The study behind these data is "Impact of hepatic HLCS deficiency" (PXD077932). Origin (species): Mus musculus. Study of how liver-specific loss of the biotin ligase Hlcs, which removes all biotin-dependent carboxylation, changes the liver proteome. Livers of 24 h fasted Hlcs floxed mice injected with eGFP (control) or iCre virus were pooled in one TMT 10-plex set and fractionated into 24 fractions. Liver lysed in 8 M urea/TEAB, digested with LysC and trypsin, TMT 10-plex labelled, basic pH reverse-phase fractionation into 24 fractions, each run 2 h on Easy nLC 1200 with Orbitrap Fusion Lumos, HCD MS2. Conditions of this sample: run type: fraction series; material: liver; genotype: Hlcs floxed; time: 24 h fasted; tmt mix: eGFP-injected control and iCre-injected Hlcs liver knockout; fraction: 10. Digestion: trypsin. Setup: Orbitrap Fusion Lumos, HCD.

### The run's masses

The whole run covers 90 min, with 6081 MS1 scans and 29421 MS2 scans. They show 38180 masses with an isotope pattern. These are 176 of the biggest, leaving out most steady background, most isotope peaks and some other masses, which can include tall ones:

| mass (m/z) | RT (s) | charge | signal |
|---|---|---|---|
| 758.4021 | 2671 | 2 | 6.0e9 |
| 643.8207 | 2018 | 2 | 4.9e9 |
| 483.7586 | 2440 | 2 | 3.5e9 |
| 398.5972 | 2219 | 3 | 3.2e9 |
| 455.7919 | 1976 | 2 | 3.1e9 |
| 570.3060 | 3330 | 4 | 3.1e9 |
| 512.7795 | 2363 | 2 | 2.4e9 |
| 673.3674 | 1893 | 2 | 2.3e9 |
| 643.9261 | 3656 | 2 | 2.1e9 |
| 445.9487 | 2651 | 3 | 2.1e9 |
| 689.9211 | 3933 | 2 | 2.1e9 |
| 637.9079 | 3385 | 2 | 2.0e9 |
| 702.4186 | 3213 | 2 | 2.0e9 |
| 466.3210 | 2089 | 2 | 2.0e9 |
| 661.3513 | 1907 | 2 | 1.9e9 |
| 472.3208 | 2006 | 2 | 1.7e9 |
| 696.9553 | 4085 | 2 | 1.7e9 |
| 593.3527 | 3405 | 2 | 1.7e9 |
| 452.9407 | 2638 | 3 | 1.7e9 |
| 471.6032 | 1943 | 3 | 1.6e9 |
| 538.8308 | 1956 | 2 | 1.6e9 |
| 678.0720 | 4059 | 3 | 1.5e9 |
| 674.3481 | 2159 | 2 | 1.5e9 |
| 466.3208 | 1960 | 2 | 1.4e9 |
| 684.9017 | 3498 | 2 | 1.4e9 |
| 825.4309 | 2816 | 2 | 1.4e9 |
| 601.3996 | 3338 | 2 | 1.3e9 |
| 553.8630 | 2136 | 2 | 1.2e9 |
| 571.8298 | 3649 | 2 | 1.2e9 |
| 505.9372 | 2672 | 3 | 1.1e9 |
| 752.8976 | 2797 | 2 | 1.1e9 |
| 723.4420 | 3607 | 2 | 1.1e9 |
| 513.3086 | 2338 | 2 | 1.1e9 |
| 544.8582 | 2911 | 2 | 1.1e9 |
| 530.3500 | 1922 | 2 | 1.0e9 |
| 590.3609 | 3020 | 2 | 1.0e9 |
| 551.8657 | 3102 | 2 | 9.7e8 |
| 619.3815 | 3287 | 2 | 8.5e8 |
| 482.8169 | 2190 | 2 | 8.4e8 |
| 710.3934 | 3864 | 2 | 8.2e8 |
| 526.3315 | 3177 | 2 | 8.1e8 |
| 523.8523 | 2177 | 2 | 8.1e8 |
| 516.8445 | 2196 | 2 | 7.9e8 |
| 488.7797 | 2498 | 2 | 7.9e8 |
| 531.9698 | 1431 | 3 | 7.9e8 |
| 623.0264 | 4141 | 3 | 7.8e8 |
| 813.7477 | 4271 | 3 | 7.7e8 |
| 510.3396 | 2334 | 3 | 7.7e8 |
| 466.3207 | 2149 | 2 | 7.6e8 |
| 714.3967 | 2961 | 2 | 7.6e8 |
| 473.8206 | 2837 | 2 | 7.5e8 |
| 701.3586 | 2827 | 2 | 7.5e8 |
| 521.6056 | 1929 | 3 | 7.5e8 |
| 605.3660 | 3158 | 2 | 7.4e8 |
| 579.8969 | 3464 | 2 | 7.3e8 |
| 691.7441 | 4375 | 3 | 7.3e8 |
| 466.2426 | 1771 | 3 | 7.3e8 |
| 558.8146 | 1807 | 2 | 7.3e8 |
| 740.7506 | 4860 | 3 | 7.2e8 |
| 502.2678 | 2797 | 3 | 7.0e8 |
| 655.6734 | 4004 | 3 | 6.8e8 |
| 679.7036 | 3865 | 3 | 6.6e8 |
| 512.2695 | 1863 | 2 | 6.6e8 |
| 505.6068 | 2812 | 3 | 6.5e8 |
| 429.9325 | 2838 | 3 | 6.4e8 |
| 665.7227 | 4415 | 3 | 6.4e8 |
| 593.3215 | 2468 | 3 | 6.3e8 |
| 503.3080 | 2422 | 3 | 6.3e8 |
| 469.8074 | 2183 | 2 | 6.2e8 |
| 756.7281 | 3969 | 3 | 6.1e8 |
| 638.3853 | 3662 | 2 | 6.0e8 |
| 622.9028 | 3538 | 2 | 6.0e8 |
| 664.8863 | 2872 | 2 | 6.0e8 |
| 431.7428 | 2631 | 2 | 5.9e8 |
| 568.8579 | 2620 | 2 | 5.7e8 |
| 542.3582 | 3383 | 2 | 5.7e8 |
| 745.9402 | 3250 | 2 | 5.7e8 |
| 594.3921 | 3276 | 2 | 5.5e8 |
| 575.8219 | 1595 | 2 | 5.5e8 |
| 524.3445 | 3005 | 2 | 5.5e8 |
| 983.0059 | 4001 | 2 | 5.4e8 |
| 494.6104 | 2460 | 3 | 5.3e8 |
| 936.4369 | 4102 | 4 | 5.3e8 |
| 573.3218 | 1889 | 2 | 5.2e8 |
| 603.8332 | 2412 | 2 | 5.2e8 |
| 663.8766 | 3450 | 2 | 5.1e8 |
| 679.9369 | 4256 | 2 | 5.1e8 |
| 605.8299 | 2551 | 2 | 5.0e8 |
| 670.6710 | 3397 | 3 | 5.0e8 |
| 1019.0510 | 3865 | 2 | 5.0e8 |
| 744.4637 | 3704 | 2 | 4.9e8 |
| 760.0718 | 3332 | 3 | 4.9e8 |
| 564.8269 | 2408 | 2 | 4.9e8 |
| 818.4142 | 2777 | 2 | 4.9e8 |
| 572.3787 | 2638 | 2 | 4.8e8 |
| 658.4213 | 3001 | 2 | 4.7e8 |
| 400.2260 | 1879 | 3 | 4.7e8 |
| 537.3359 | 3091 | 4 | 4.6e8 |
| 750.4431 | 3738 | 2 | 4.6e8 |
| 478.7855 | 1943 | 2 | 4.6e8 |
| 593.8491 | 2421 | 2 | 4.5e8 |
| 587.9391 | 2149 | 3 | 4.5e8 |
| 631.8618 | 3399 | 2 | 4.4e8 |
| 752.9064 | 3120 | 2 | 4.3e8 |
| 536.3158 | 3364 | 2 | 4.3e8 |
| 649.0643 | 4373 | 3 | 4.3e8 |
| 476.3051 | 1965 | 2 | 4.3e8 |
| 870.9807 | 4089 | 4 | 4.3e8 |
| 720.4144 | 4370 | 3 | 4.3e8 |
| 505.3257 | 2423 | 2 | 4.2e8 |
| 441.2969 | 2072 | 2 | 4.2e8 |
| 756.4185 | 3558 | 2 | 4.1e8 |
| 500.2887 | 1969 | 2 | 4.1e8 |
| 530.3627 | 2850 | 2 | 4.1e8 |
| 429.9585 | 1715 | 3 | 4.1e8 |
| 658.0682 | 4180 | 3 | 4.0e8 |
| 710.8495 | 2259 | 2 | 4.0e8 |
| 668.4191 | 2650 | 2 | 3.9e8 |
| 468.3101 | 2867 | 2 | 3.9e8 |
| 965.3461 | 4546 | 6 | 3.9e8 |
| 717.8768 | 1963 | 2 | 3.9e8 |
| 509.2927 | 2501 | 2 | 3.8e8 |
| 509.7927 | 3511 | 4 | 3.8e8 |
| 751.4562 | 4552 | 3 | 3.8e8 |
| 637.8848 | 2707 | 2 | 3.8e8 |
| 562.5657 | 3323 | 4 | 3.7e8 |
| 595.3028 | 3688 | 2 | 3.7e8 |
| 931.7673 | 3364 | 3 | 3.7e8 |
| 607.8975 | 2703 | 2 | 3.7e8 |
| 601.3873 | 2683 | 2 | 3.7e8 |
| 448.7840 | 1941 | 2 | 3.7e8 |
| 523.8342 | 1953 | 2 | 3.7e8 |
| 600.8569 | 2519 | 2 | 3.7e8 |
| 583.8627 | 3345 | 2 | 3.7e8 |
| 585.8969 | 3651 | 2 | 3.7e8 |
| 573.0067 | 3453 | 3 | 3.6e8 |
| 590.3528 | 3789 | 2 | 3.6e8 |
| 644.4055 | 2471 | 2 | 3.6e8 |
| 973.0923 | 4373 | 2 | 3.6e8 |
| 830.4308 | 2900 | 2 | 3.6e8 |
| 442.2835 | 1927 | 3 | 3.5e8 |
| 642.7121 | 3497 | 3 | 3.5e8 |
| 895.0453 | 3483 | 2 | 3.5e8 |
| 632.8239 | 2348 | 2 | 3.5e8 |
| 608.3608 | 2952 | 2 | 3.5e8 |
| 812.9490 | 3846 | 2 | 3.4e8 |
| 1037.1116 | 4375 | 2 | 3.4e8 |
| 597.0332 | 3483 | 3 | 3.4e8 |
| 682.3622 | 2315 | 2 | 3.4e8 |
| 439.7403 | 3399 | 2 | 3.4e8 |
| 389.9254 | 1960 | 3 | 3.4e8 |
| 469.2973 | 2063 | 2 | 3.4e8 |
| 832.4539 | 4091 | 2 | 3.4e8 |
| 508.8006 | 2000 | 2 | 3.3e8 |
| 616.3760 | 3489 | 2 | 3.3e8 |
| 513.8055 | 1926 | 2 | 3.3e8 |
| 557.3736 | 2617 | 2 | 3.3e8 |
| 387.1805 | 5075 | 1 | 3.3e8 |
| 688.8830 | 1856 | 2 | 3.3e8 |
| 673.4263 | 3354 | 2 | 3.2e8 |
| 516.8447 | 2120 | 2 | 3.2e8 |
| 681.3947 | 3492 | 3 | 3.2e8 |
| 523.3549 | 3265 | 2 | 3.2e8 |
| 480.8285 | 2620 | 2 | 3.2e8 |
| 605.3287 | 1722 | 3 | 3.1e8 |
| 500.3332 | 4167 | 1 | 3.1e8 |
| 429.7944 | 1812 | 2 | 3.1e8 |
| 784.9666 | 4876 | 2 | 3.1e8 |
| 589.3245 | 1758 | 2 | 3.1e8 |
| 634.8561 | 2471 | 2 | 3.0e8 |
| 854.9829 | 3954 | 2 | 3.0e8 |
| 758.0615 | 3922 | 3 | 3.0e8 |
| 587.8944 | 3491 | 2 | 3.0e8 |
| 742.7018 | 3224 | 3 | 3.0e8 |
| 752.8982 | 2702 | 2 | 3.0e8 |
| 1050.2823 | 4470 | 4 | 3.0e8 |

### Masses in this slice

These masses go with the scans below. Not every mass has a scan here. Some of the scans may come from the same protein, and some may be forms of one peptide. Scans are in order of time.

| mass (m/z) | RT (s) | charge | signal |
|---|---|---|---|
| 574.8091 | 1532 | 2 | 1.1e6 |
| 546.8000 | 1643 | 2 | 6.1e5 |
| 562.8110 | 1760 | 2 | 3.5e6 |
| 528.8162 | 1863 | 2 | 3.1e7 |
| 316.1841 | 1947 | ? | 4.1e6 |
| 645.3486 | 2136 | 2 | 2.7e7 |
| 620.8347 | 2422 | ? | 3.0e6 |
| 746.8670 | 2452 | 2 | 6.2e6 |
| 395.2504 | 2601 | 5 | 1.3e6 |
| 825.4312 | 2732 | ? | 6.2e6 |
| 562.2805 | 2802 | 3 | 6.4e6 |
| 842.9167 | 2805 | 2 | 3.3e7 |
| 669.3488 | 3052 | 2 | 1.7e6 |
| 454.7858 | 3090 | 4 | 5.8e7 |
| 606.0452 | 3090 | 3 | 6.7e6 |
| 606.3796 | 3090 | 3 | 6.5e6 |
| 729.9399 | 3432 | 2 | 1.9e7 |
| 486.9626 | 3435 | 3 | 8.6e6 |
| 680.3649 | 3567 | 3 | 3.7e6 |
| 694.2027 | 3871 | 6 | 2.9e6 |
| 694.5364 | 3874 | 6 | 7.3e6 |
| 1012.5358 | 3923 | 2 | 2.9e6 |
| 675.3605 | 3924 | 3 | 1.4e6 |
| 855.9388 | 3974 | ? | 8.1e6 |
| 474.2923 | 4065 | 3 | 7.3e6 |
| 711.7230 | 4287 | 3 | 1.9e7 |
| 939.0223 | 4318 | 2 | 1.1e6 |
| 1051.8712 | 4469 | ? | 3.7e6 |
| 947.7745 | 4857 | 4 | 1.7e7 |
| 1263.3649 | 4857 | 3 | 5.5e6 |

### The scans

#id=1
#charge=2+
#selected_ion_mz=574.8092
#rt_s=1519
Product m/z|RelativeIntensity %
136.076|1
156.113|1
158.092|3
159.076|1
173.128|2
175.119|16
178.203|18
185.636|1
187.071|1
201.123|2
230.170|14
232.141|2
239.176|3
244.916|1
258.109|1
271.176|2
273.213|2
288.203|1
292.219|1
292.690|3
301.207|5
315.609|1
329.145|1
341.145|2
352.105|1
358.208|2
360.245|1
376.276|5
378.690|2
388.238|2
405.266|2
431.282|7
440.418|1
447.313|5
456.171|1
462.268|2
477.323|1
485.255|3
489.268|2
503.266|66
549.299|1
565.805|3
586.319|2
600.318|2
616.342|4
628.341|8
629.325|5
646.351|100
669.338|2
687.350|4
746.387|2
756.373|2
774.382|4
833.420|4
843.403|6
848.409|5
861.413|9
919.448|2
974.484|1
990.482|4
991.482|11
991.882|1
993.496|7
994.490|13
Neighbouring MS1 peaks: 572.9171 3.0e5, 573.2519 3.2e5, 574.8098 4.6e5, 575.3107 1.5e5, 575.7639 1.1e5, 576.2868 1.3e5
Marked peaks: 175.119 [y1 +R], 288.203 [y2 +L], 462.268 [y4 +SS], 549.299 [y5 +S], 646.351 [y6 +P], 848.409 [y8 +SD], 301.207 [b1 +[TMT6plex]-A], 388.238 [b2 +S], 503.266 [b3 +D], 600.318 [b4 +P], 687.350 [b5 +S], 774.382 [b6 +S], 861.413 [b7 +S], 158.092 [y1-NH3], 271.176 [y2-NH3], 358.208 [y3-NH3], 628.341 [y6-H2O], 629.325 [y6-NH3], 485.255 [b3-H2O], 669.338 [b5-H2O], 756.373 [b6-H2O], 843.403 [b7-H2O], 273.213 [a1], 360.245 [a2], 746.387 [a6], 833.420 [a7], 565.805 [parent-H2O++], 173.128 [SL-CO internal], 201.123 [SL internal], 230.170 [whole tag]
Candidate: [TMT6plex]-ASDPSSSLR
Est. probability: 99%

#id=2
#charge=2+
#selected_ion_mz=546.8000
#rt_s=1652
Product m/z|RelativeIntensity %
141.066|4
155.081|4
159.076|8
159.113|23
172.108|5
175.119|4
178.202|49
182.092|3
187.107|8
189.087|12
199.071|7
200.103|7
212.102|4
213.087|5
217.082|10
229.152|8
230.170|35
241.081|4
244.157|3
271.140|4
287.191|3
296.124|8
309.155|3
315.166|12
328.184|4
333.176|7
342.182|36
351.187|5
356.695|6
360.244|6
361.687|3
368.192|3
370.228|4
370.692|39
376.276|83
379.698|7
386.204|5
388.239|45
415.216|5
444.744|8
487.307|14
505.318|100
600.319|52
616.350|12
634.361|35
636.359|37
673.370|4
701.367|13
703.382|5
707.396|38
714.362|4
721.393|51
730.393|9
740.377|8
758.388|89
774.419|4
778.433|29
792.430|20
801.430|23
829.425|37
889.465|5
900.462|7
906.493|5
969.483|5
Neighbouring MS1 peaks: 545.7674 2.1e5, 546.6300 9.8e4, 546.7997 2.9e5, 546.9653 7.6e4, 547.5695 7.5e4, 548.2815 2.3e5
Marked peaks: 376.276 [y1 +K[TMT6plex]], 505.318 [y2 +E], 636.359 [y3 +M], 707.396 [y4 +A], 778.433 [y5 +A], 906.493 [y6 +Q], 187.107 [b2 +SV], 315.166 [b3 +Q], 386.204 [b4 +A], 487.307 [y2-H2O], 889.465 [y6-NH3], 444.744 [y6-H2O++], 368.192 [b4-H2O], 159.113 [a2], 271.140 [QAA internal], 230.170 [whole tag]
Candidate: SVQAAMEK[TMT6plex]
Est. probability: 99%

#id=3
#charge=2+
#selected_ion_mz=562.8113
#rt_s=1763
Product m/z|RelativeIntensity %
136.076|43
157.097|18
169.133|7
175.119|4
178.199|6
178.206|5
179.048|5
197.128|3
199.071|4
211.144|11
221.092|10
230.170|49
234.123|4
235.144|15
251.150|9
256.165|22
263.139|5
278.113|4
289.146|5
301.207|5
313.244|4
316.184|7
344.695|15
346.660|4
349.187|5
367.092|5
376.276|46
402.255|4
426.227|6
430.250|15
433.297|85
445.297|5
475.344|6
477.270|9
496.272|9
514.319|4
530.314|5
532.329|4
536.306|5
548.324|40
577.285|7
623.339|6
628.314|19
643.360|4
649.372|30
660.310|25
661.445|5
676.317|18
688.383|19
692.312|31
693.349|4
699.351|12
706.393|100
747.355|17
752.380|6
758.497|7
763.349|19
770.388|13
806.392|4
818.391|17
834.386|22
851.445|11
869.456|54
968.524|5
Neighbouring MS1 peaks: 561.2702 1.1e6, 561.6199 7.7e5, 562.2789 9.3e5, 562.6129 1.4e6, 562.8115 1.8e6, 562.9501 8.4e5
Marked peaks: 376.276 [y1 +K[TMT6plex]], 433.297 [y2 +G], 548.324 [y3 +D], 649.372 [y4 +T], 706.393 [y5 +G], 869.456 [y6 +Y], 968.524 [y7 +V], 157.097 [b2 +GV], 256.165 [b3 +V], 530.314 [y3-H2O], 316.184 [y4-H2O++], 688.383 [y5-H2O], 344.695 [y5-H2O++], 851.445 [y6-H2O], 426.227 [y6-H2O++], 221.092 [YG internal], 235.144 [VY-CO internal], 263.139 [VY internal], 136.076 [immonium Y], 230.170 [whole tag]
Candidate: GVVYGTDGK[TMT6plex]
Est. probability: 99%

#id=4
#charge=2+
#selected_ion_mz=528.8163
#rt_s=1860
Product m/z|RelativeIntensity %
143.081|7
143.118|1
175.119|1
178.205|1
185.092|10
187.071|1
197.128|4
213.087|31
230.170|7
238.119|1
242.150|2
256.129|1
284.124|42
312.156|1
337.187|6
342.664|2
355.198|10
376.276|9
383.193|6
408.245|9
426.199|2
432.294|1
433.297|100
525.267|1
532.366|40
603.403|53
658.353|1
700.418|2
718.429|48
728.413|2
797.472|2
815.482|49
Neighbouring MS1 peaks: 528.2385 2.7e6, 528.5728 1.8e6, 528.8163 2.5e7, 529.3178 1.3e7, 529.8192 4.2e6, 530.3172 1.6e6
Marked peaks: 376.276 [y1 +K[TMT6plex]], 433.297 [y2 +G], 532.366 [y3 +V], 603.403 [y4 +A], 718.429 [y5 +D], 815.482 [y6 +P], 408.245 [y6++], 143.081 [b2 +AA], 242.150 [b3 +V], 525.267 [b6 +PDA], 700.418 [y5-H2O], 797.472 [y6-H2O], 185.092 [PD-CO internal], 187.071 [DA internal], 197.128 [VP internal], 213.087 [PD internal], 284.124 [PDA internal], 312.156 [VPD internal], 383.193 [AVPD internal], 230.170 [whole tag]
Candidate: AAVPDAVGK[TMT6plex]
Est. probability: 99%

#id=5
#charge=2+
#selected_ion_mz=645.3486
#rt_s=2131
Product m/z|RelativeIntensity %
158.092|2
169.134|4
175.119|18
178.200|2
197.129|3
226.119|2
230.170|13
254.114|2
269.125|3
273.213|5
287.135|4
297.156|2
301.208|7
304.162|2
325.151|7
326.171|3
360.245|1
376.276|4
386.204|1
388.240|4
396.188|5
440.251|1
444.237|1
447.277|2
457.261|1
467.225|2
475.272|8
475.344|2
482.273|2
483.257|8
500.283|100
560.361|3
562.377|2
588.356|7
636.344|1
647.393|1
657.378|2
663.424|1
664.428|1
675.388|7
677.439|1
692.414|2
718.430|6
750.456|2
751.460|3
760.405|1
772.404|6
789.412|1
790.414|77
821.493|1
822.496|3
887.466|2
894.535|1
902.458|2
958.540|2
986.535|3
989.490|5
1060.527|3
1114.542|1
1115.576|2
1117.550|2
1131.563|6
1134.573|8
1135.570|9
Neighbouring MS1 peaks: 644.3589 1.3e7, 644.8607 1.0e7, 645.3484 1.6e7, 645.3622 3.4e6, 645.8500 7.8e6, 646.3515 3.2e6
Marked peaks: 175.119 [y1 +R], 304.162 [y2 +E], 500.283 [y4 +PV], 902.458 [y8], 989.490 [y9 +S], 301.208 [b1 +[TMT6plex]-A], 388.240 [b2 +S], 475.272 [b3 +S], 588.356 [b4 +L], 675.388 [b5 +S], 790.414 [b6 +D], 887.466 [b7 +P], 986.535 [b8 +V], 1115.576 [b9 +E], 158.092 [y1-NH3], 287.135 [y2-NH3], 386.204 [y3-NH3], 482.273 [y4-H2O], 483.257 [y4-NH3], 457.261 [b3-H2O], 657.378 [b5-H2O], 772.404 [b6-H2O], 273.213 [a1], 360.245 [a2], 447.277 [a3], 560.361 [a4], 647.393 [a5], 958.540 [a8], 636.344 [parent-H2O++], 169.134 [PV-CO internal], 197.129 [PV internal], 326.171 [PVE internal], 230.170 [whole tag]
Candidate: [TMT6plex]-ASSLSDPVER
Est. probability: 99%

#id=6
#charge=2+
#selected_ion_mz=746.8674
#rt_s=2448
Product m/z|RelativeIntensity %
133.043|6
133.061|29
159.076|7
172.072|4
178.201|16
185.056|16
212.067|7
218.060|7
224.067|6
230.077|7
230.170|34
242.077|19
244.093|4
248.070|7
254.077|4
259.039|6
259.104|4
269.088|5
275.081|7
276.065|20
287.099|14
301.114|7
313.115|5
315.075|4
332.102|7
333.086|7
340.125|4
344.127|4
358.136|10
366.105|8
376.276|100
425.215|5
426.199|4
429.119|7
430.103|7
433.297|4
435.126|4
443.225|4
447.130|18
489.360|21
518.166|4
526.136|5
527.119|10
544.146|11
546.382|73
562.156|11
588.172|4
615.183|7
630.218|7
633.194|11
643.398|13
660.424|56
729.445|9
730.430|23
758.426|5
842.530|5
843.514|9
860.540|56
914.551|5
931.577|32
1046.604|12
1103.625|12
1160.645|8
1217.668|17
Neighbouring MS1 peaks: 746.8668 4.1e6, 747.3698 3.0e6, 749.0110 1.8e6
Marked peaks: 376.276 [y1 +K[TMT6plex]], 489.360 [y2 +I], 546.382 [y3 +G], 660.424 [y4 +N], 860.540 [y6 +LS], 931.577 [y7 +A], 1046.604 [y8 +D], 1103.625 [y9 +G], 1160.645 [y10 +G], 1217.668 [y11 +G], 276.065 [b2 +DC[Carbamidomethyl]], 333.086 [b3 +G], 447.130 [b5 +GG], 562.156 [b6 +D], 633.194 [b7 +A], 643.398 [y4-NH3], 729.445 [y5-H2O], 730.430 [y5-NH3], 842.530 [y6-H2O], 843.514 [y6-NH3], 914.551 [y7-NH3], 315.075 [b3-H2O], 429.119 [b5-H2O], 544.146 [b6-H2O], 615.183 [b7-H2O], 248.070 [a2], 172.072 [NG internal], 218.060 [C[Carbamidomethyl]G internal], 230.077 [GGD internal], 244.093 [GDA internal], 259.104 [SNG internal], 275.081 [C[Carbamidomethyl]GG internal], 287.099 [GGGD internal], 301.114 [GGDA internal], 332.102 [C[Carbamidomethyl]GGG internal], 133.043 [immonium C(cam)], 230.170 [whole tag]
Candidate: DC[Carbamidomethyl]GGGDALSNGIK[TMT6plex]
Est. probability: 99%

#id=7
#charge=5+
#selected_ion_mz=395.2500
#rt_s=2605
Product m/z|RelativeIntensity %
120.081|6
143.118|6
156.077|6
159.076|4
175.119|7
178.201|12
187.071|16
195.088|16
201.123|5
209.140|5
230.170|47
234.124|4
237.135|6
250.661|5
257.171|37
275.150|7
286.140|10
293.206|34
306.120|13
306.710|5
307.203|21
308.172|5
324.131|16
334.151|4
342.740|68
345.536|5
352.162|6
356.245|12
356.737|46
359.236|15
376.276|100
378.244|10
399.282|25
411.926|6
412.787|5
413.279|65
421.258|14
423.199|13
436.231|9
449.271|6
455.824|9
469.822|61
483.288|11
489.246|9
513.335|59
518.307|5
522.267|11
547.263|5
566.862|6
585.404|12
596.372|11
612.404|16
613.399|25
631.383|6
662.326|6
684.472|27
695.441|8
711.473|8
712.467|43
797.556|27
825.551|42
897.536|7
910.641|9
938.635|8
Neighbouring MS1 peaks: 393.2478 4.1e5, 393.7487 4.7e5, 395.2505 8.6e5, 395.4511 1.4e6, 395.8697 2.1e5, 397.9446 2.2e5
Marked peaks: 376.276 [y1 +K[TMT6plex]], 513.335 [y2 +H], 257.171 [y2++], 612.404 [y3 +V], 711.473 [y4 +V], 897.536 [y6 +GE], 449.271 [y6++], 345.536 [y7+++ +H], 250.661 [b3++ +[TMT6plex]-RGG], 613.399 [b4 +L], 307.203 [b4++], 712.467 [b5 +V], 356.737 [b5++], 825.551 [b6 +L], 413.279 [b6++], 938.635 [b7 +I], 469.822 [b7++], 359.236 [b8+++ +H], 566.862 [b9++ +G], 378.244 [b9+++], 631.383 [b10++ +E], 421.258 [b10+++], 483.288 [b3-NH3], 596.372 [b4-NH3], 695.441 [b5-NH3], 585.404 [a4], 684.472 [a5], 797.556 [a6], 910.641 [a7], 159.076 [GE-CO internal], 187.071 [GE internal], 195.088 [HG internal], 209.140 [VH-CO internal], 237.135 [VH internal], 286.140 [GEV internal], 306.120 [HGE-H2O internal], 308.172 [IHG internal], 324.131 [HGE internal], 423.199 [HGEV internal], 230.170 [whole tag]
Candidate: [TMT6plex]-RGGLVLIHGEVVHK[TMT6plex]
Est. probability: 99%

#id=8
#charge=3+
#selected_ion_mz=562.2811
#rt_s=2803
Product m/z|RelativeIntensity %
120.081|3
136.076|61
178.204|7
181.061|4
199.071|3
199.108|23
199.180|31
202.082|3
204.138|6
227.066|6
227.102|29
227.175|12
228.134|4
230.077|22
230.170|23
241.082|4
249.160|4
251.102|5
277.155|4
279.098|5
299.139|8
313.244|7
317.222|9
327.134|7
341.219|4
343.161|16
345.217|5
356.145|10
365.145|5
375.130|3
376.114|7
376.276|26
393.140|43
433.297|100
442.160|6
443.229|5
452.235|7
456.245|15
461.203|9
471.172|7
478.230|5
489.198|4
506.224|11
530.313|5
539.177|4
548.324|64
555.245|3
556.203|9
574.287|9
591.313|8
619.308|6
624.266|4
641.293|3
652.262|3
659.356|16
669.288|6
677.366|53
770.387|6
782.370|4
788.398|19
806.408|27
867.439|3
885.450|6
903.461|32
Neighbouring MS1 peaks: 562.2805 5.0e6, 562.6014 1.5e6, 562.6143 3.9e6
Marked peaks: 376.276 [y1 +K[TMT6plex]], 433.297 [y2 +G], 548.324 [y3 +D], 677.366 [y4 +E], 806.408 [y5 +E], 903.461 [y6 +P], 452.235 [y6++], 227.175 [b2 +II], 341.219 [b3 +N], 456.245 [b4 +D], 619.308 [b5 +Y], 782.370 [b6 +Y], 530.313 [y3-H2O], 659.356 [y4-H2O], 788.398 [y5-H2O], 885.450 [y6-H2O], 443.229 [y6-H2O++], 199.180 [a2], 591.313 [a5], 199.108 [PE-CO internal], 202.082 [ND-CO internal], 227.102 [PE internal], 228.134 [IN internal], 230.077 [ND internal], 251.102 [DY-CO internal], 279.098 [DY internal], 299.139 [YY-CO internal], 327.134 [YY internal], 343.161 [IND internal], 356.145 [PEE internal], 393.140 [NDY internal], 442.160 [DYY internal], 471.172 [PEED internal], 506.224 [INDY internal], 556.203 [NDYY internal], 136.076 [immonium Y], 230.170 [whole tag]
Candidate: IINDYYPEEDGK[TMT6plex]
Est. probability: 99%

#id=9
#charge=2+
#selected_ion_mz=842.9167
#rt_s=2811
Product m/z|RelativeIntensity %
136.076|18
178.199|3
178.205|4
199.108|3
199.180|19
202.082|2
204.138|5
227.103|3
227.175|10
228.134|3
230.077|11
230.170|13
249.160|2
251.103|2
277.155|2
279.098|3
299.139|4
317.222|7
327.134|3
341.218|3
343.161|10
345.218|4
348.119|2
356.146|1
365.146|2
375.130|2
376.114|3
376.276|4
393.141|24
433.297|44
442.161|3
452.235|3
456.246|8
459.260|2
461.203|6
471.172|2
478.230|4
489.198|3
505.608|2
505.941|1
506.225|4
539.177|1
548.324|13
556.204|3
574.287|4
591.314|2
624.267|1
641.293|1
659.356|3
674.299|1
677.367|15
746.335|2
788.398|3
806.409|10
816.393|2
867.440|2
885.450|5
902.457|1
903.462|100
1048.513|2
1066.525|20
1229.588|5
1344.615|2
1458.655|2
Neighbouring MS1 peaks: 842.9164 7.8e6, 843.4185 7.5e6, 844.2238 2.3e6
The same neutral mass as scan 8, at another charge and at about the same time. Shared peaks include that scan's b4, y1, y2, y3, y4, y5, y6 and y6++.
Marked peaks: 376.276 [y1 +K[TMT6plex]], 433.297 [y2 +G], 548.324 [y3 +D], 677.367 [y4 +E], 806.409 [y5 +E], 903.462 [y6 +P], 452.235 [y6++], 1066.525 [y7 +Y], 1229.588 [y8 +Y], 1344.615 [y9 +D], 1458.655 [y10 +N], 227.175 [b2 +II], 341.218 [b3 +N], 456.246 [b4 +D], 659.356 [y4-H2O], 788.398 [y5-H2O], 885.450 [y6-H2O], 1048.513 [y7-H2O], 199.180 [a2], 199.108 [PE-CO internal], 202.082 [ND-CO internal], 227.103 [PE internal], 228.134 [IN internal], 230.077 [ND internal], 251.103 [DY-CO internal], 279.098 [DY internal], 299.139 [YY-CO internal], 327.134 [YY internal], 343.161 [IND internal], 356.146 [PEE internal], 393.141 [NDY internal], 442.161 [DYY internal], 471.172 [PEED internal], 506.225 [INDY internal], 556.204 [NDYY internal], 136.076 [immonium Y], 230.170 [whole tag]
Candidate: IINDYYPEEDGK[TMT6plex]
Est. probability: 99%

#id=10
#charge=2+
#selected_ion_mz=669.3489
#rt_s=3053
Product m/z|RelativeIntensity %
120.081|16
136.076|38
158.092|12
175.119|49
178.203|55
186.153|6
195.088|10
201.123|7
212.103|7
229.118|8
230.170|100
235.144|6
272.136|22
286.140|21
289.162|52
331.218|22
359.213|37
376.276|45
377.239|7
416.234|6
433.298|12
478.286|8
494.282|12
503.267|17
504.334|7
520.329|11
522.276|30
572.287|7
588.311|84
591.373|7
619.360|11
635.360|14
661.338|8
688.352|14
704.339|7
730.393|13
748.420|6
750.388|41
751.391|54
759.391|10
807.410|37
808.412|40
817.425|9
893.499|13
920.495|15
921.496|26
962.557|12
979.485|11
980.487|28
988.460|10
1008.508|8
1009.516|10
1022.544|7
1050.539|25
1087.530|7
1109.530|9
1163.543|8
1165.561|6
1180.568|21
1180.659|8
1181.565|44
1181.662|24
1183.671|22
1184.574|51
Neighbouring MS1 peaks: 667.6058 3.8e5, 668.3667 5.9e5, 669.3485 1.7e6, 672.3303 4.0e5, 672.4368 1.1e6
Marked peaks: 175.119 [y1 +R], 289.162 [y2 +N], 588.311 [y5 +GLE], 979.485 [y8 +YID], 359.213 [b1 +[TMT6plex]-E], 522.276 [b2 +Y], 635.360 [b3 +I], 750.388 [b4 +D], 807.410 [b5 +G], 920.495 [b6 +L], 158.092 [y1-NH3], 272.136 [y2-NH3], 331.218 [a1], 494.282 [a2], 286.140 [IDG internal], 136.076 [immonium Y], 230.170 [whole tag]
Candidate: [TMT6plex]-EYIDGLENR
Est. probability: 99%

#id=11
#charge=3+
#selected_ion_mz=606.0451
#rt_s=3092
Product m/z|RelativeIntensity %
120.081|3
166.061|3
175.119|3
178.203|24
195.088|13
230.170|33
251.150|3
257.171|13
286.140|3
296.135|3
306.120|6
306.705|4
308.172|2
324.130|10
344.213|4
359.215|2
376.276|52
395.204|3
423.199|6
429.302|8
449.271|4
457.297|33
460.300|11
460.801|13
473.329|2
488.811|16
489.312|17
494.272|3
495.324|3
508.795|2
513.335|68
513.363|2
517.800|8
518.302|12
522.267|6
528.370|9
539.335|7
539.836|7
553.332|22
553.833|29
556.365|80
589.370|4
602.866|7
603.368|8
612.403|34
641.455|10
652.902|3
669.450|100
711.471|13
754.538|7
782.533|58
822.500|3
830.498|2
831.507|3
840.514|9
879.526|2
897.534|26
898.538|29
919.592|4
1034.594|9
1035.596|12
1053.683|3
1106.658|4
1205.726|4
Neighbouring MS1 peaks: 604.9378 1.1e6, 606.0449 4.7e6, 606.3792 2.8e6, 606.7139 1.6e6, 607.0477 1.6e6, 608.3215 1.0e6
Against scan 7, this peptide measures about 156.10 Da lighter. Shared peaks include that scan's y1, y2, y2++, y3, y4, y6 and y6++. Shifted by that mass, divided by the ion's charge: that scan's b4 to 457.297 (b3 here), b5 to 556.365 (b4 here), b6 to 669.450 (b5 here), b7 to 782.533 (b6 here), b9++ to 488.811 (b8++ here).
Marked peaks: 376.276 [y1 +K[TMT6plex]], 513.335 [y2 +H], 257.171 [y2++], 612.403 [y3 +V], 306.705 [y3++], 711.471 [y4 +V], 840.514 [y5 +E], 897.534 [y6 +G], 449.271 [y6++], 1034.594 [y7 +H], 517.800 [y7++], 344.213 [b2 +[TMT6plex]-GG], 457.297 [b3 +L], 556.365 [b4 +V], 669.450 [b5 +L], 782.533 [b6 +I], 919.592 [b7 +H], 460.300 [b7++], 488.811 [b8++ +G], 553.332 [b9++ +E], 602.866 [b10++ +V], 495.324 [y2-H2O], 822.500 [y5-H2O], 879.526 [y6-H2O], 508.795 [y7-H2O++], 429.302 [a3], 528.370 [a4], 641.455 [a5], 754.538 [a6], 195.088 [HG internal], 251.150 [IH internal], 286.140 [GEV internal], 306.120 [HGE-H2O internal], 308.172 [IHG internal], 324.130 [HGE internal], 423.199 [HGEV internal], 230.170 [whole tag], 489.312 [b8++ iso1], 553.833 [b9++ iso1], 603.368 [b10++ iso1], 898.538 [y6 iso1], 1035.596 [y7 iso1]
Candidate: [TMT6plex]-GGLVLIHGEVVHK[TMT6plex]
Est. probability: 99%

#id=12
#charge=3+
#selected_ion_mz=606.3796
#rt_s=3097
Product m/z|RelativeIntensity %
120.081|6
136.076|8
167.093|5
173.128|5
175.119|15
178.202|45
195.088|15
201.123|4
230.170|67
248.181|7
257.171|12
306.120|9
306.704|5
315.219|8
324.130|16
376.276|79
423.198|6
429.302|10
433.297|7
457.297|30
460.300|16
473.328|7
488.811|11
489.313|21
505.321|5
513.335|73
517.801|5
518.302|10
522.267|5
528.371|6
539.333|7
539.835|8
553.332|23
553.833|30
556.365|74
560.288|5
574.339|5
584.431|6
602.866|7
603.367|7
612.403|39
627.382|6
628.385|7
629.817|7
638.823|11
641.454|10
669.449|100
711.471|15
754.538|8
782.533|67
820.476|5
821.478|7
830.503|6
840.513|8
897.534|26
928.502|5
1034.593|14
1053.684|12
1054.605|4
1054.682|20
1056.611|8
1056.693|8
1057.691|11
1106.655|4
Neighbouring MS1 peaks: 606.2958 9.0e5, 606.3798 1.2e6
Marked peaks: 376.276 [y1 +K[TMT6plex]], 513.335 [y2 +H], 257.171 [y2++], 612.403 [y3 +V], 306.704 [y3++], 711.471 [y4 +V], 840.513 [y5 +E], 897.534 [y6 +G], 1034.593 [y7 +H], 517.801 [y7++], 574.339 [y8++ +I], 457.297 [b3 +[TMT6plex]-GGL], 556.365 [b4 +V], 669.449 [b5 +L], 782.533 [b6 +I], 460.300 [b7++ +H], 488.811 [b8++ +G], 553.332 [b9++ +E], 602.866 [b10++ +V], 429.302 [a3], 528.371 [a4], 641.454 [a5], 754.538 [a6], 167.093 [HG-CO internal], 195.088 [HG internal], 306.120 [HGE-H2O internal], 324.130 [HGE internal], 423.198 [HGEV internal], 230.170 [whole tag], 489.313 [b8++ iso1], 518.302 [y7++ iso1], 553.833 [b9++ iso1], 603.367 [b10++ iso1]
Candidate: [TMT6plex]-GGLVLIHGEVVHK[TMT6plex] via the M+1 peak
Est. probability: 99%

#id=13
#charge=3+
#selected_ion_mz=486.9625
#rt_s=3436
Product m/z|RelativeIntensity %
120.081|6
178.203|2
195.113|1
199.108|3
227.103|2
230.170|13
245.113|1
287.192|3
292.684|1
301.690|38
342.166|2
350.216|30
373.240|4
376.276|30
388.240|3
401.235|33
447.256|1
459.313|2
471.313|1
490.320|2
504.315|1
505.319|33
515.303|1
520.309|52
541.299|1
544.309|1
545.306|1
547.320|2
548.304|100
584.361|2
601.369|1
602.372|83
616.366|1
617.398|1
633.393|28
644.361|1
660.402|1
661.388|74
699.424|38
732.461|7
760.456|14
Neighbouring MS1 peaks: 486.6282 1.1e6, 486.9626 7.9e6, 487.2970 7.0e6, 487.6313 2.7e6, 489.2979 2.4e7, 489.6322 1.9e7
Marked peaks: 376.276 [y1 +K[TMT6plex]], 505.319 [y2 +E], 602.372 [y3 +P], 301.690 [y3++], 699.424 [y4 +P], 350.216 [y4++], 287.192 [b1 +[TMT6plex]-G], 401.235 [b2 +N], 548.304 [b3 +F], 661.388 [b4 +L], 760.456 [b5 +V], 584.361 [y3-H2O], 292.684 [y3-H2O++], 644.361 [b4-NH3], 373.240 [a2], 520.309 [a3], 633.393 [a4], 732.461 [a5], 195.113 [PP internal], 199.108 [PE-CO internal], 227.103 [PE internal], 120.081 [immonium F], 230.170 [whole tag]
Candidate: [TMT6plex]-GNFLVPPEK[TMT6plex]
Est. probability: 99%

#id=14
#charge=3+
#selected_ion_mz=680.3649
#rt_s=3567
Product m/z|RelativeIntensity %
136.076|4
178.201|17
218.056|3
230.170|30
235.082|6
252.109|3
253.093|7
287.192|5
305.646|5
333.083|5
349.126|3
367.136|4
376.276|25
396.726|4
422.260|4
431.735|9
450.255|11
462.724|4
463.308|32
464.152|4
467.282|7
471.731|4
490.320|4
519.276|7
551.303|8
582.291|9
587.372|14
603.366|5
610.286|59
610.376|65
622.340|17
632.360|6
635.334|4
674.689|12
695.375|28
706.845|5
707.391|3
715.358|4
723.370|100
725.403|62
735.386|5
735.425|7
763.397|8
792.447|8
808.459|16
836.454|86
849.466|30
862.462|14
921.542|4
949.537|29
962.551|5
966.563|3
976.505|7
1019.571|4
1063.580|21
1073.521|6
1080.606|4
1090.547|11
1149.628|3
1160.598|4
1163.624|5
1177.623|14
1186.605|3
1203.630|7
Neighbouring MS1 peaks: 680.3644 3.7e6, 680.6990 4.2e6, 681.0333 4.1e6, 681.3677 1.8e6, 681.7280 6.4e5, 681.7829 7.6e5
Marked peaks: 376.276 [y1 +K[TMT6plex]], 463.308 [y2 +S], 610.376 [y3 +F], 725.403 [y4 +D], 862.462 [y5 +H], 431.735 [y5++], 976.505 [y6 +N], 1090.547 [y7 +N], 1203.630 [y8 +I], 287.192 [b1 +[TMT6plex]-G], 450.255 [b2 +Y], 610.286 [b3 +C[Carbamidomethyl]], 723.370 [b4 +L], 836.454 [b5 +I], 949.537 [b6 +I], 1063.580 [b7 +N], 1177.623 [b8 +N], 715.358 [b10++ +HD], 707.391 [y4-H2O], 1073.521 [y7-NH3], 1186.605 [y8-NH3], 1160.598 [b8-NH3], 706.845 [b10-NH3++], 422.260 [a2], 582.291 [a3], 695.375 [a4], 808.459 [a5], 921.542 [a6], 1149.628 [a8], 674.689 [parent-NH3+++], 252.109 [NH internal], 253.093 [HD internal], 367.136 [NHD internal], 136.076 [immonium Y], 230.170 [whole tag]
Candidate: [TMT6plex]-GYC[Carbamidomethyl]LIINNHDFSK[TMT6plex]
Est. probability: 99%

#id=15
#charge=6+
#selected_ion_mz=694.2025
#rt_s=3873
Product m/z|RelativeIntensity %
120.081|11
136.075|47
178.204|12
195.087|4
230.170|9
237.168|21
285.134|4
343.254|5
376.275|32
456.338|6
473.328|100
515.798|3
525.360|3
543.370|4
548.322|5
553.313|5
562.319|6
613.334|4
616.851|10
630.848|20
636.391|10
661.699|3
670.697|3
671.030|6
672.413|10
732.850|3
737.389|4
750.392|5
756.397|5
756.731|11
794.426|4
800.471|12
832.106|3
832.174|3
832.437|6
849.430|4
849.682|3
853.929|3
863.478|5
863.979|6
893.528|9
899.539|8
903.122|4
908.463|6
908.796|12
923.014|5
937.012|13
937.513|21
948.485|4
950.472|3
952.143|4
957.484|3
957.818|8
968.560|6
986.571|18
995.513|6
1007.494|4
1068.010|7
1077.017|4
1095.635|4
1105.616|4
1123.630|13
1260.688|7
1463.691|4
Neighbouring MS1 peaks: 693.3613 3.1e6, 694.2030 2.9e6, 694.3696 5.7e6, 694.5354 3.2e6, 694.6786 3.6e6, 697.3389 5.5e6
Marked peaks: 376.275 [y1 +K[TMT6plex]], 473.328 [y2 +P], 237.168 [y2++], 636.391 [y3 +Y], 893.528 [y6 +GSI], 515.798 [y7++ +H], 343.254 [b1 +[TMT6plex]-L], 456.338 [b2 +I], 543.370 [b3 +S], 672.413 [b4 +E], 800.471 [b5 +Q], 899.539 [b6 +V], 986.571 [b7 +S], 1123.630 [b8 +H], 562.319 [b8++], 1260.688 [b9 +H], 630.848 [b9++], 863.478 [b14++], 937.012 [b15++ +F], 670.697 [b16+++ +H], 737.389 [b18+++ +AE], 756.397 [b19+++ +G], 832.106 [b21+++ +LN], 908.463 [b23+++ +ND], 957.484 [b24+++ +F], 525.360 [b3-H2O], 968.560 [b7-H2O], 1105.616 [b8-H2O], 553.313 [b8-H2O++], 1095.635 [a8], 195.087 [HG internal], 285.134 [FH internal], 613.334 [PPISAF internal], 120.081 [immonium F], 136.075 [immonium Y], 230.170 [whole tag], 671.030 [b16+++ iso1], 756.731 [b19+++ iso1], 832.437 [b21+++ iso1], 863.979 [b14++ iso1], 908.796 [b23+++ iso1], 937.513 [b15++ iso1], 957.818 [b24+++ iso1]
Candidate: [TMT6plex]-LISEQVSHHPPISAFHAEGLNNDFIFHGSIYPK[TMT6plex]
Est. probability: 99%

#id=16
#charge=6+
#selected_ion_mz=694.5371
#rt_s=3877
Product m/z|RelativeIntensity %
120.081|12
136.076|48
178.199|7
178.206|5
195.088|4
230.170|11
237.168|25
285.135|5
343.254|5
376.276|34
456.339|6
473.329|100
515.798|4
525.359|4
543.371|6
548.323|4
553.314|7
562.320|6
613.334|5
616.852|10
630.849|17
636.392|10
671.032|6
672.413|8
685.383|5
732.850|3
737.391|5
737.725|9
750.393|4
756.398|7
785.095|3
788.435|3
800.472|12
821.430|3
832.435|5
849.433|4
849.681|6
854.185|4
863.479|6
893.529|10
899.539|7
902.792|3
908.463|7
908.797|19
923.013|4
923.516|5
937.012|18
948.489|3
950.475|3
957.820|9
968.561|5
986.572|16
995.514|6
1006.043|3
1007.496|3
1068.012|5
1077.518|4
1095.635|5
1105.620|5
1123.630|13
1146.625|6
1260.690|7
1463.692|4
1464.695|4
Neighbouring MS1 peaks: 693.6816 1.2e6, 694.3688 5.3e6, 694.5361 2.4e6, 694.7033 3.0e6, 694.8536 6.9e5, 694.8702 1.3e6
Marked peaks: 376.276 [y1 +K[TMT6plex]], 473.329 [y2 +P], 237.168 [y2++], 636.392 [y3 +Y], 893.529 [y6 +GSI], 515.798 [y7++ +H], 343.254 [b1 +[TMT6plex]-L], 456.339 [b2 +I], 543.371 [b3 +S], 672.413 [b4 +E], 800.472 [b5 +Q], 899.539 [b6 +V], 986.572 [b7 +S], 1123.630 [b8 +H], 562.320 [b8++], 1260.690 [b9 +H], 630.849 [b9++], 863.479 [b14++], 937.012 [b15++ +F], 737.391 [b18+++ +HAE], 756.398 [b19+++ +G], 908.463 [b23+++], 525.359 [b3-H2O], 968.561 [b7-H2O], 1105.620 [b8-H2O], 553.314 [b8-H2O++], 1095.635 [a8], 195.088 [HG internal], 285.135 [FH internal], 613.334 [PPISAF internal], 120.081 [immonium F], 136.076 [immonium Y], 230.170 [whole tag], 737.725 [b18+++ iso1], 908.797 [b23+++ iso1]
Candidate: [TMT6plex]-LISEQVSHHPPISAFHAEGLNNDFIFHGSIYPK[TMT6plex] via the M+2 peak
Est. probability: 98%

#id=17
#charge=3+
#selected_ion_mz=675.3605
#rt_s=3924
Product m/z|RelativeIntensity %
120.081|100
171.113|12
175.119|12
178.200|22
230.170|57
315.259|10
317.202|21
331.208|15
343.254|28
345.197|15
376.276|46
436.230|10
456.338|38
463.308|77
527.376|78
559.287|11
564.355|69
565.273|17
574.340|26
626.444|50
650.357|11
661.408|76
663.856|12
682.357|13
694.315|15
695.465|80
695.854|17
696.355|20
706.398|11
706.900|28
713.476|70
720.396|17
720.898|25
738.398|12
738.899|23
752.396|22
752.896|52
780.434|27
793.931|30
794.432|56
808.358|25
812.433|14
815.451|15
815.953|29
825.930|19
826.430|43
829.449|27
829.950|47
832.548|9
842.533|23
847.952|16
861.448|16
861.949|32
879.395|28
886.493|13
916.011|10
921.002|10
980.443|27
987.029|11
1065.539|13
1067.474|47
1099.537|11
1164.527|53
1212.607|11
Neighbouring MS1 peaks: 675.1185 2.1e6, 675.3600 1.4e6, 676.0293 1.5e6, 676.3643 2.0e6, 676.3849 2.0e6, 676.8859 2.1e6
Marked peaks: 175.119 [y1 +R], 436.230 [y3 +NF], 565.273 [y4 +E], 694.315 [y5 +E], 808.358 [y6 +N], 879.395 [y7 +A], 980.443 [y8 +T], 1067.474 [y9 +S], 1164.527 [y10 +P], 343.254 [b1 +[TMT6plex]-I], 456.338 [b2 +I], 527.376 [b3 +A], 626.444 [b4 +V], 713.476 [b5 +S], 695.465 [b5-H2O], 842.533 [b6-H2O], 315.259 [a1], 120.081 [immonium F], 230.170 [whole tag]
Candidate: [TMT6plex]-IIAVSFPSTANEENFR
Est. probability: 99%

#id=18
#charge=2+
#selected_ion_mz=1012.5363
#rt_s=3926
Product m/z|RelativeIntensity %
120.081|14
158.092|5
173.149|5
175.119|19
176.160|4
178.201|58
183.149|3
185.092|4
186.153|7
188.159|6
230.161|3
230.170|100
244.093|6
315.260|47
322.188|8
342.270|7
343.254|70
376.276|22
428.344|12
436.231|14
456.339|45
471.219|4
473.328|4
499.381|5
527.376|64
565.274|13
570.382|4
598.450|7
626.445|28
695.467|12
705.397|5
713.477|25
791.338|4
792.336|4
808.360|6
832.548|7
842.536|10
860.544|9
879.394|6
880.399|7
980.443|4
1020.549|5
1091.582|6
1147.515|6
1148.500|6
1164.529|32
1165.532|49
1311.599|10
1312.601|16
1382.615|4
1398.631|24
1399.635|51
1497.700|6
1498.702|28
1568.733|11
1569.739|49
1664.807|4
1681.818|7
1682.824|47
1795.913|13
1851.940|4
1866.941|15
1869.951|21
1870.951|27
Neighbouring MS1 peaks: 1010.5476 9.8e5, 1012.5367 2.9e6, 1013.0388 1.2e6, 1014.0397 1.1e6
The same neutral mass as scan 17, at another charge and at about the same time. The peaks in common include that scan's b5, y1, y3, y4, y6, y7, y8 and y10.
Marked peaks: 175.119 [y1 +R], 322.188 [y2 +F], 436.231 [y3 +N], 565.274 [y4 +E], 808.360 [y6 +NE], 879.394 [y7 +A], 980.443 [y8 +T], 1164.529 [y10 +PS], 1311.599 [y11 +F], 1398.631 [y12 +S], 1497.700 [y13 +V], 1568.733 [y14 +A], 1681.818 [y15 +I], 343.254 [b1 +[TMT6plex]-I], 456.339 [b2 +I], 527.376 [b3 +A], 626.445 [b4 +V], 713.477 [b5 +S], 860.544 [b6 +F], 158.092 [y1-NH3], 791.338 [y6-NH3], 1664.807 [y15-NH3], 695.467 [b5-H2O], 842.536 [b6-H2O], 315.260 [a1], 428.344 [a2], 499.381 [a3], 598.450 [a4], 832.548 [a6], 185.092 [PS internal], 244.093 [NE internal], 471.219 [PSTAN internal], 120.081 [immonium F], 230.170 [whole tag], 1312.601 [y11 iso1]
Candidate: [TMT6plex]-IIAVSFPSTANEENFR
Est. probability: 99%

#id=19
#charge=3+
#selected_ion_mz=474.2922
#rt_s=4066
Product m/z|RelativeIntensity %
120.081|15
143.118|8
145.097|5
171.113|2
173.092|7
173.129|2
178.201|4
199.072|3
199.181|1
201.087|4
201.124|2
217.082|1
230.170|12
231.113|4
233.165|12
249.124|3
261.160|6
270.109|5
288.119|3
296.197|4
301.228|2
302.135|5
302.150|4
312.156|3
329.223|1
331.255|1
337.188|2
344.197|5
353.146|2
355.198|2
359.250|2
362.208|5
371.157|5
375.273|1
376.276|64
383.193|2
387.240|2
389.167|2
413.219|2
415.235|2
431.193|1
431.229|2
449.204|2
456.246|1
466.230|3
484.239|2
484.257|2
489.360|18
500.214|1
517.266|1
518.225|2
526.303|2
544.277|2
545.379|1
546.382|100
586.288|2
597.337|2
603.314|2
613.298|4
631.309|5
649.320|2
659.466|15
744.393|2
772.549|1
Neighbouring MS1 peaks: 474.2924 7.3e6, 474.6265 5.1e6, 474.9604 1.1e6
Marked peaks: none made
Candidate: none found

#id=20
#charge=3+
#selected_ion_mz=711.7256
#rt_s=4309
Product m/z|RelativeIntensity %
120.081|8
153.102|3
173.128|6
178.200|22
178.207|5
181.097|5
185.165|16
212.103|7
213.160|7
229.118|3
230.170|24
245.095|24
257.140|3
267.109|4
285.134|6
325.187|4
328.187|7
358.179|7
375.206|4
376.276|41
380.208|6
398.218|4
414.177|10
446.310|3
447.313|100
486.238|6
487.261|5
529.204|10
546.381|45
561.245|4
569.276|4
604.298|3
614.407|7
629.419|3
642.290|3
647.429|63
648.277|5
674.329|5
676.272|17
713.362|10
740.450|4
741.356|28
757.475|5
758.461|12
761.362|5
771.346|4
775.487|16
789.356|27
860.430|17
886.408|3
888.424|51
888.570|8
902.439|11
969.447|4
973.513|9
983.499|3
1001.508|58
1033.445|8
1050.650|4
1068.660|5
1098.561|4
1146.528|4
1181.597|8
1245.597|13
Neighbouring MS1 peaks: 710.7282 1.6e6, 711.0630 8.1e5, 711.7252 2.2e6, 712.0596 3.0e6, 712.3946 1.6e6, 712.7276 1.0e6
Marked peaks: 376.276 [y1 +K[TMT6plex]], 447.313 [y2 +A], 546.381 [y3 +V], 647.429 [y4 +T], 775.487 [y5 +Q], 888.570 [y6 +L], 213.160 [b2 +VL], 328.187 [b3 +D], 604.298 [b5 +FE], 741.356 [b6 +H], 888.424 [b7 +F], 1001.508 [b8 +L], 1098.561 [b9 +P], 1245.597 [b10 +M[Oxidation]], 629.419 [y4-H2O], 757.475 [y5-H2O], 758.461 [y5-NH3], 1068.660 [y8-CH4SO], 983.499 [b8-H2O], 1181.597 [b10-CH4SO], 185.165 [a2], 713.362 [a6], 860.430 [a7], 973.513 [a8], 229.118 [LD internal], 245.095 [PM[Oxidation] internal], 257.140 [HF-CO internal], 267.109 [EH internal], 285.134 [HF internal], 358.179 [LPM[Oxidation] internal], 398.218 [HFL internal], 414.177 [FEH internal], 486.238 [PM[Oxidation]LQ internal], 529.204 [DFEH internal], 561.245 [FEHF internal], 120.081 [immonium F], 230.170 [whole tag]
Candidate: VLDFEHFLPM[Oxidation]LQTVAK[TMT6plex]
Est. probability: 98%

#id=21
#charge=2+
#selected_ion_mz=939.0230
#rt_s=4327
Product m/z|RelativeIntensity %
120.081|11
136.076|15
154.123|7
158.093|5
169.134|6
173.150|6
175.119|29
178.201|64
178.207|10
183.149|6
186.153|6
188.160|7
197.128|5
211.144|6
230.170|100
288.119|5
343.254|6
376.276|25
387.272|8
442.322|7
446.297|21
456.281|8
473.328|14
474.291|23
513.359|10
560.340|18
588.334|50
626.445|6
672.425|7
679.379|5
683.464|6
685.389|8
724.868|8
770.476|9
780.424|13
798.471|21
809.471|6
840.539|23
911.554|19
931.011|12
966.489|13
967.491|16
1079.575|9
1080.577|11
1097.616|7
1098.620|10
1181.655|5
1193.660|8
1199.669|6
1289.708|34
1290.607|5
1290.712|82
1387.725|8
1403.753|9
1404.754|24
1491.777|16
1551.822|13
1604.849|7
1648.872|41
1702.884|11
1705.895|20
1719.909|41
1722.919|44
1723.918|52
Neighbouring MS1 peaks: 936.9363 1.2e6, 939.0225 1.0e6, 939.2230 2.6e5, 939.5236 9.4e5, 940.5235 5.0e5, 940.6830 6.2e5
Marked peaks: 175.119 [y1 +R], 387.272 [y3 +LV], 679.379 [y5 +YE], 780.424 [y6 +T], 966.489 [y8 +GE], 1079.575 [y9 +L], 1289.708 [y11 +PL], 1403.753 [y12 +N], 474.291 [b2 +[TMT6plex]-PF], 588.334 [b3 +N], 685.389 [b4 +P], 798.471 [b5 +L], 911.554 [b6 +L], 1097.616 [b8 +GE], 158.093 [y1-NH3], 456.281 [b2-H2O], 446.297 [a2], 560.340 [a3], 770.476 [a5], 288.119 [GET internal], 120.081 [immonium F], 136.076 [immonium Y], 230.170 [whole tag], 967.491 [y8 iso1], 1080.577 [y9 iso1], 1098.620 [b8 iso1]
Candidate: [TMT6plex]-PFNPLLGETYELVR
Est. probability: 99%

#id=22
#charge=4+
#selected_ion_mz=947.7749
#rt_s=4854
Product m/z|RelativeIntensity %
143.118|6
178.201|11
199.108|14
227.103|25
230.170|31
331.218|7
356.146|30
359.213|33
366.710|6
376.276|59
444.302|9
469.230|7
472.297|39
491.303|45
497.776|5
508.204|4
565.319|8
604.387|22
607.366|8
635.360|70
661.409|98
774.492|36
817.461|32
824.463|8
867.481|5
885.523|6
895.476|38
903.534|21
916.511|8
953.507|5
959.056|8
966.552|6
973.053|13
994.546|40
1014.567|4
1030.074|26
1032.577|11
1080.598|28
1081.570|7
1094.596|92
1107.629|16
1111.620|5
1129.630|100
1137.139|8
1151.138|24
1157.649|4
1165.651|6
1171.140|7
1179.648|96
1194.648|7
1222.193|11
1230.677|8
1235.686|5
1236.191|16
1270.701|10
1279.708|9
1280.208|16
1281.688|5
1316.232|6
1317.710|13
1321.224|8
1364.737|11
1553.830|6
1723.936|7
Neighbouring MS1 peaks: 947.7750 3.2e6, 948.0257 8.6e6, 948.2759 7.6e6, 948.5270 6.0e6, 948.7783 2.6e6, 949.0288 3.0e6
Marked peaks: 376.276 [y1 +K[TMT6plex]], 491.303 [y2 +D], 604.387 [y3 +L], 661.409 [y4 +G], 774.492 [y5 +L], 903.534 [y6 +E], 1032.577 [y7 +E], 1129.630 [y8 +P], 565.319 [y8++], 1230.677 [y9 +T], 1317.710 [y10 +S], 359.213 [b1 +[TMT6plex]-E], 472.297 [b2 +I], 635.360 [b3 +Y], 895.476 [b5 +PY], 994.546 [b6 +V], 1107.629 [b7 +I], 1235.686 [b8 +Q], 1364.737 [b9 +E], 817.461 [b11++ +LR], 916.511 [b13++ +PT], 973.053 [b14++ +L], 1030.074 [b15++ +N], 1094.596 [b16++ +E], 1151.138 [b17++ +L], 1179.648 [b18++ +G], 1236.191 [b19++ +I], 1279.708 [b20++ +S], 885.523 [y6-H2O], 1014.567 [y7-H2O], 1111.620 [y8-H2O], 1171.140 [b18-NH3++], 1270.701 [b20-H2O++], 1321.224 [b21-H2O++], 331.218 [a1], 444.302 [a2], 607.366 [a3], 867.481 [a5], 966.552 [a6], 199.108 [PT internal], 227.103 [PE internal], 356.146 [PEE internal], 469.230 [PEEL internal], 230.170 [whole tag], 1280.208 [b20++ iso1]
Candidate: [TMT6plex]-EIYPYVIQELRPTLNELGISTPEELGLDK[TMT6plex]
Est. probability: 99%

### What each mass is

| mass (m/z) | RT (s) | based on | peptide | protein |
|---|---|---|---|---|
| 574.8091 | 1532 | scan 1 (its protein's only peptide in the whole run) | [TMT6plex]-ASDPSSSLR | Reps1 (rests on one peptide) |
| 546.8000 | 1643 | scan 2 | SVQAAMEK[TMT6plex] | Ech1 |
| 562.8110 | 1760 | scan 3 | GVVYGTDGK[TMT6plex] | Casp8 |
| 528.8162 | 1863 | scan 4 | AAVPDAVGK[TMT6plex] | Atp1a1 (or a close relative) |
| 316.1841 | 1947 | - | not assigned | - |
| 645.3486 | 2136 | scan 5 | [TMT6plex]-ASSLSDPVER | Osbpl1a |
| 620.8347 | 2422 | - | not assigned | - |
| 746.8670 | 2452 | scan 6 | DC[Carbamidomethyl]GGGDALSNGIK[TMT6plex] | Osbpl1a |
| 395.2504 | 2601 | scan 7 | [TMT6plex]-RGGLVLIHGEVVHK[TMT6plex] | Phyhd1 |
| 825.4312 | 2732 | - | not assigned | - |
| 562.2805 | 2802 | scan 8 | IINDYYPEEDGK[TMT6plex] | Eif3b |
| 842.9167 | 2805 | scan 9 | IINDYYPEEDGK[TMT6plex] | Eif3b |
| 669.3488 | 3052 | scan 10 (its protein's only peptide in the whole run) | [TMT6plex]-EYIDGLENR | Creb3l3 (rests on one peptide) |
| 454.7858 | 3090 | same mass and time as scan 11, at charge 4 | [TMT6plex]-GGLVLIHGEVVHK[TMT6plex] | Phyhd1 |
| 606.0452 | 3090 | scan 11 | [TMT6plex]-GGLVLIHGEVVHK[TMT6plex] | Phyhd1 |
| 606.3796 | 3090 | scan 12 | [TMT6plex]-GGLVLIHGEVVHK[TMT6plex] via the M+1 peak | Phyhd1 |
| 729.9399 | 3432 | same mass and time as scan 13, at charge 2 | [TMT6plex]-GNFLVPPEK[TMT6plex] | Phyhd1 |
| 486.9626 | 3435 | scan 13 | [TMT6plex]-GNFLVPPEK[TMT6plex] | Phyhd1 |
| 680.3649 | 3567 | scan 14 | [TMT6plex]-GYC[Carbamidomethyl]LIINNHDFSK[TMT6plex] | Casp8 |
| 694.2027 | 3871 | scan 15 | [TMT6plex]-LISEQVSHHPPISAFHAEGLNNDFIFHGSIYPK[TMT6plex] | Osbpl1a |
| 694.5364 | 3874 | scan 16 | [TMT6plex]-LISEQVSHHPPISAFHAEGLNNDFIFHGSIYPK[TMT6plex] via the M+2 peak | Osbpl1a |
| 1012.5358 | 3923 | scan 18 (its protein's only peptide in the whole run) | [TMT6plex]-IIAVSFPSTANEENFR | Tns1 (rests on one peptide) |
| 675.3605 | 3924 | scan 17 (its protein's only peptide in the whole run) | [TMT6plex]-IIAVSFPSTANEENFR | Tns1 (rests on one peptide) |
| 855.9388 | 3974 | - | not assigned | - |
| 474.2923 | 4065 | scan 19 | not assigned | - |
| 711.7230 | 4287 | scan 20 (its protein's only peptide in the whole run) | VLDFEHFLPM[Oxidation]LQTVAK[TMT6plex] | Myl6 (rests on one peptide) |
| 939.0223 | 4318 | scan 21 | [TMT6plex]-PFNPLLGETYELVR | Osbpl1a |
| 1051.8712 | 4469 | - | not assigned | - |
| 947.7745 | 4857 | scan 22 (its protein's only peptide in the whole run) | [TMT6plex]-EIYPYVIQELRPTLNELGISTPEELGLDK[TMT6plex] | Cox5a (rests on one peptide) |
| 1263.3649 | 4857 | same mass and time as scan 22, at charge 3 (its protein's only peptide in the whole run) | [TMT6plex]-EIYPYVIQELRPTLNELGISTPEELGLDK[TMT6plex] | Cox5a (rests on one peptide) |

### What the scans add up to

- Scans 3 and 14: 2 peptides of Caspase-8 (Casp8, O89110). These scans cover residues 236-248 and 323-331 of its 480 residues.
- Scans 5, 6, 15, 16 and 21: 4 peptides of Oxysterol-binding protein-related protein 1 (Osbpl1a, Q91XL9). These scans cover residues 519-531, 593-602, 624-637 and 644-676 of its 950 residues.
- Scans 7, 11, 12 and 13: 3 peptides of Phytanoyl-CoA dioxygenase domain-containing protein 1 (Phyhd1, Q9DB26). These scans cover residues 90-98 and 234-247 of its 291 residues.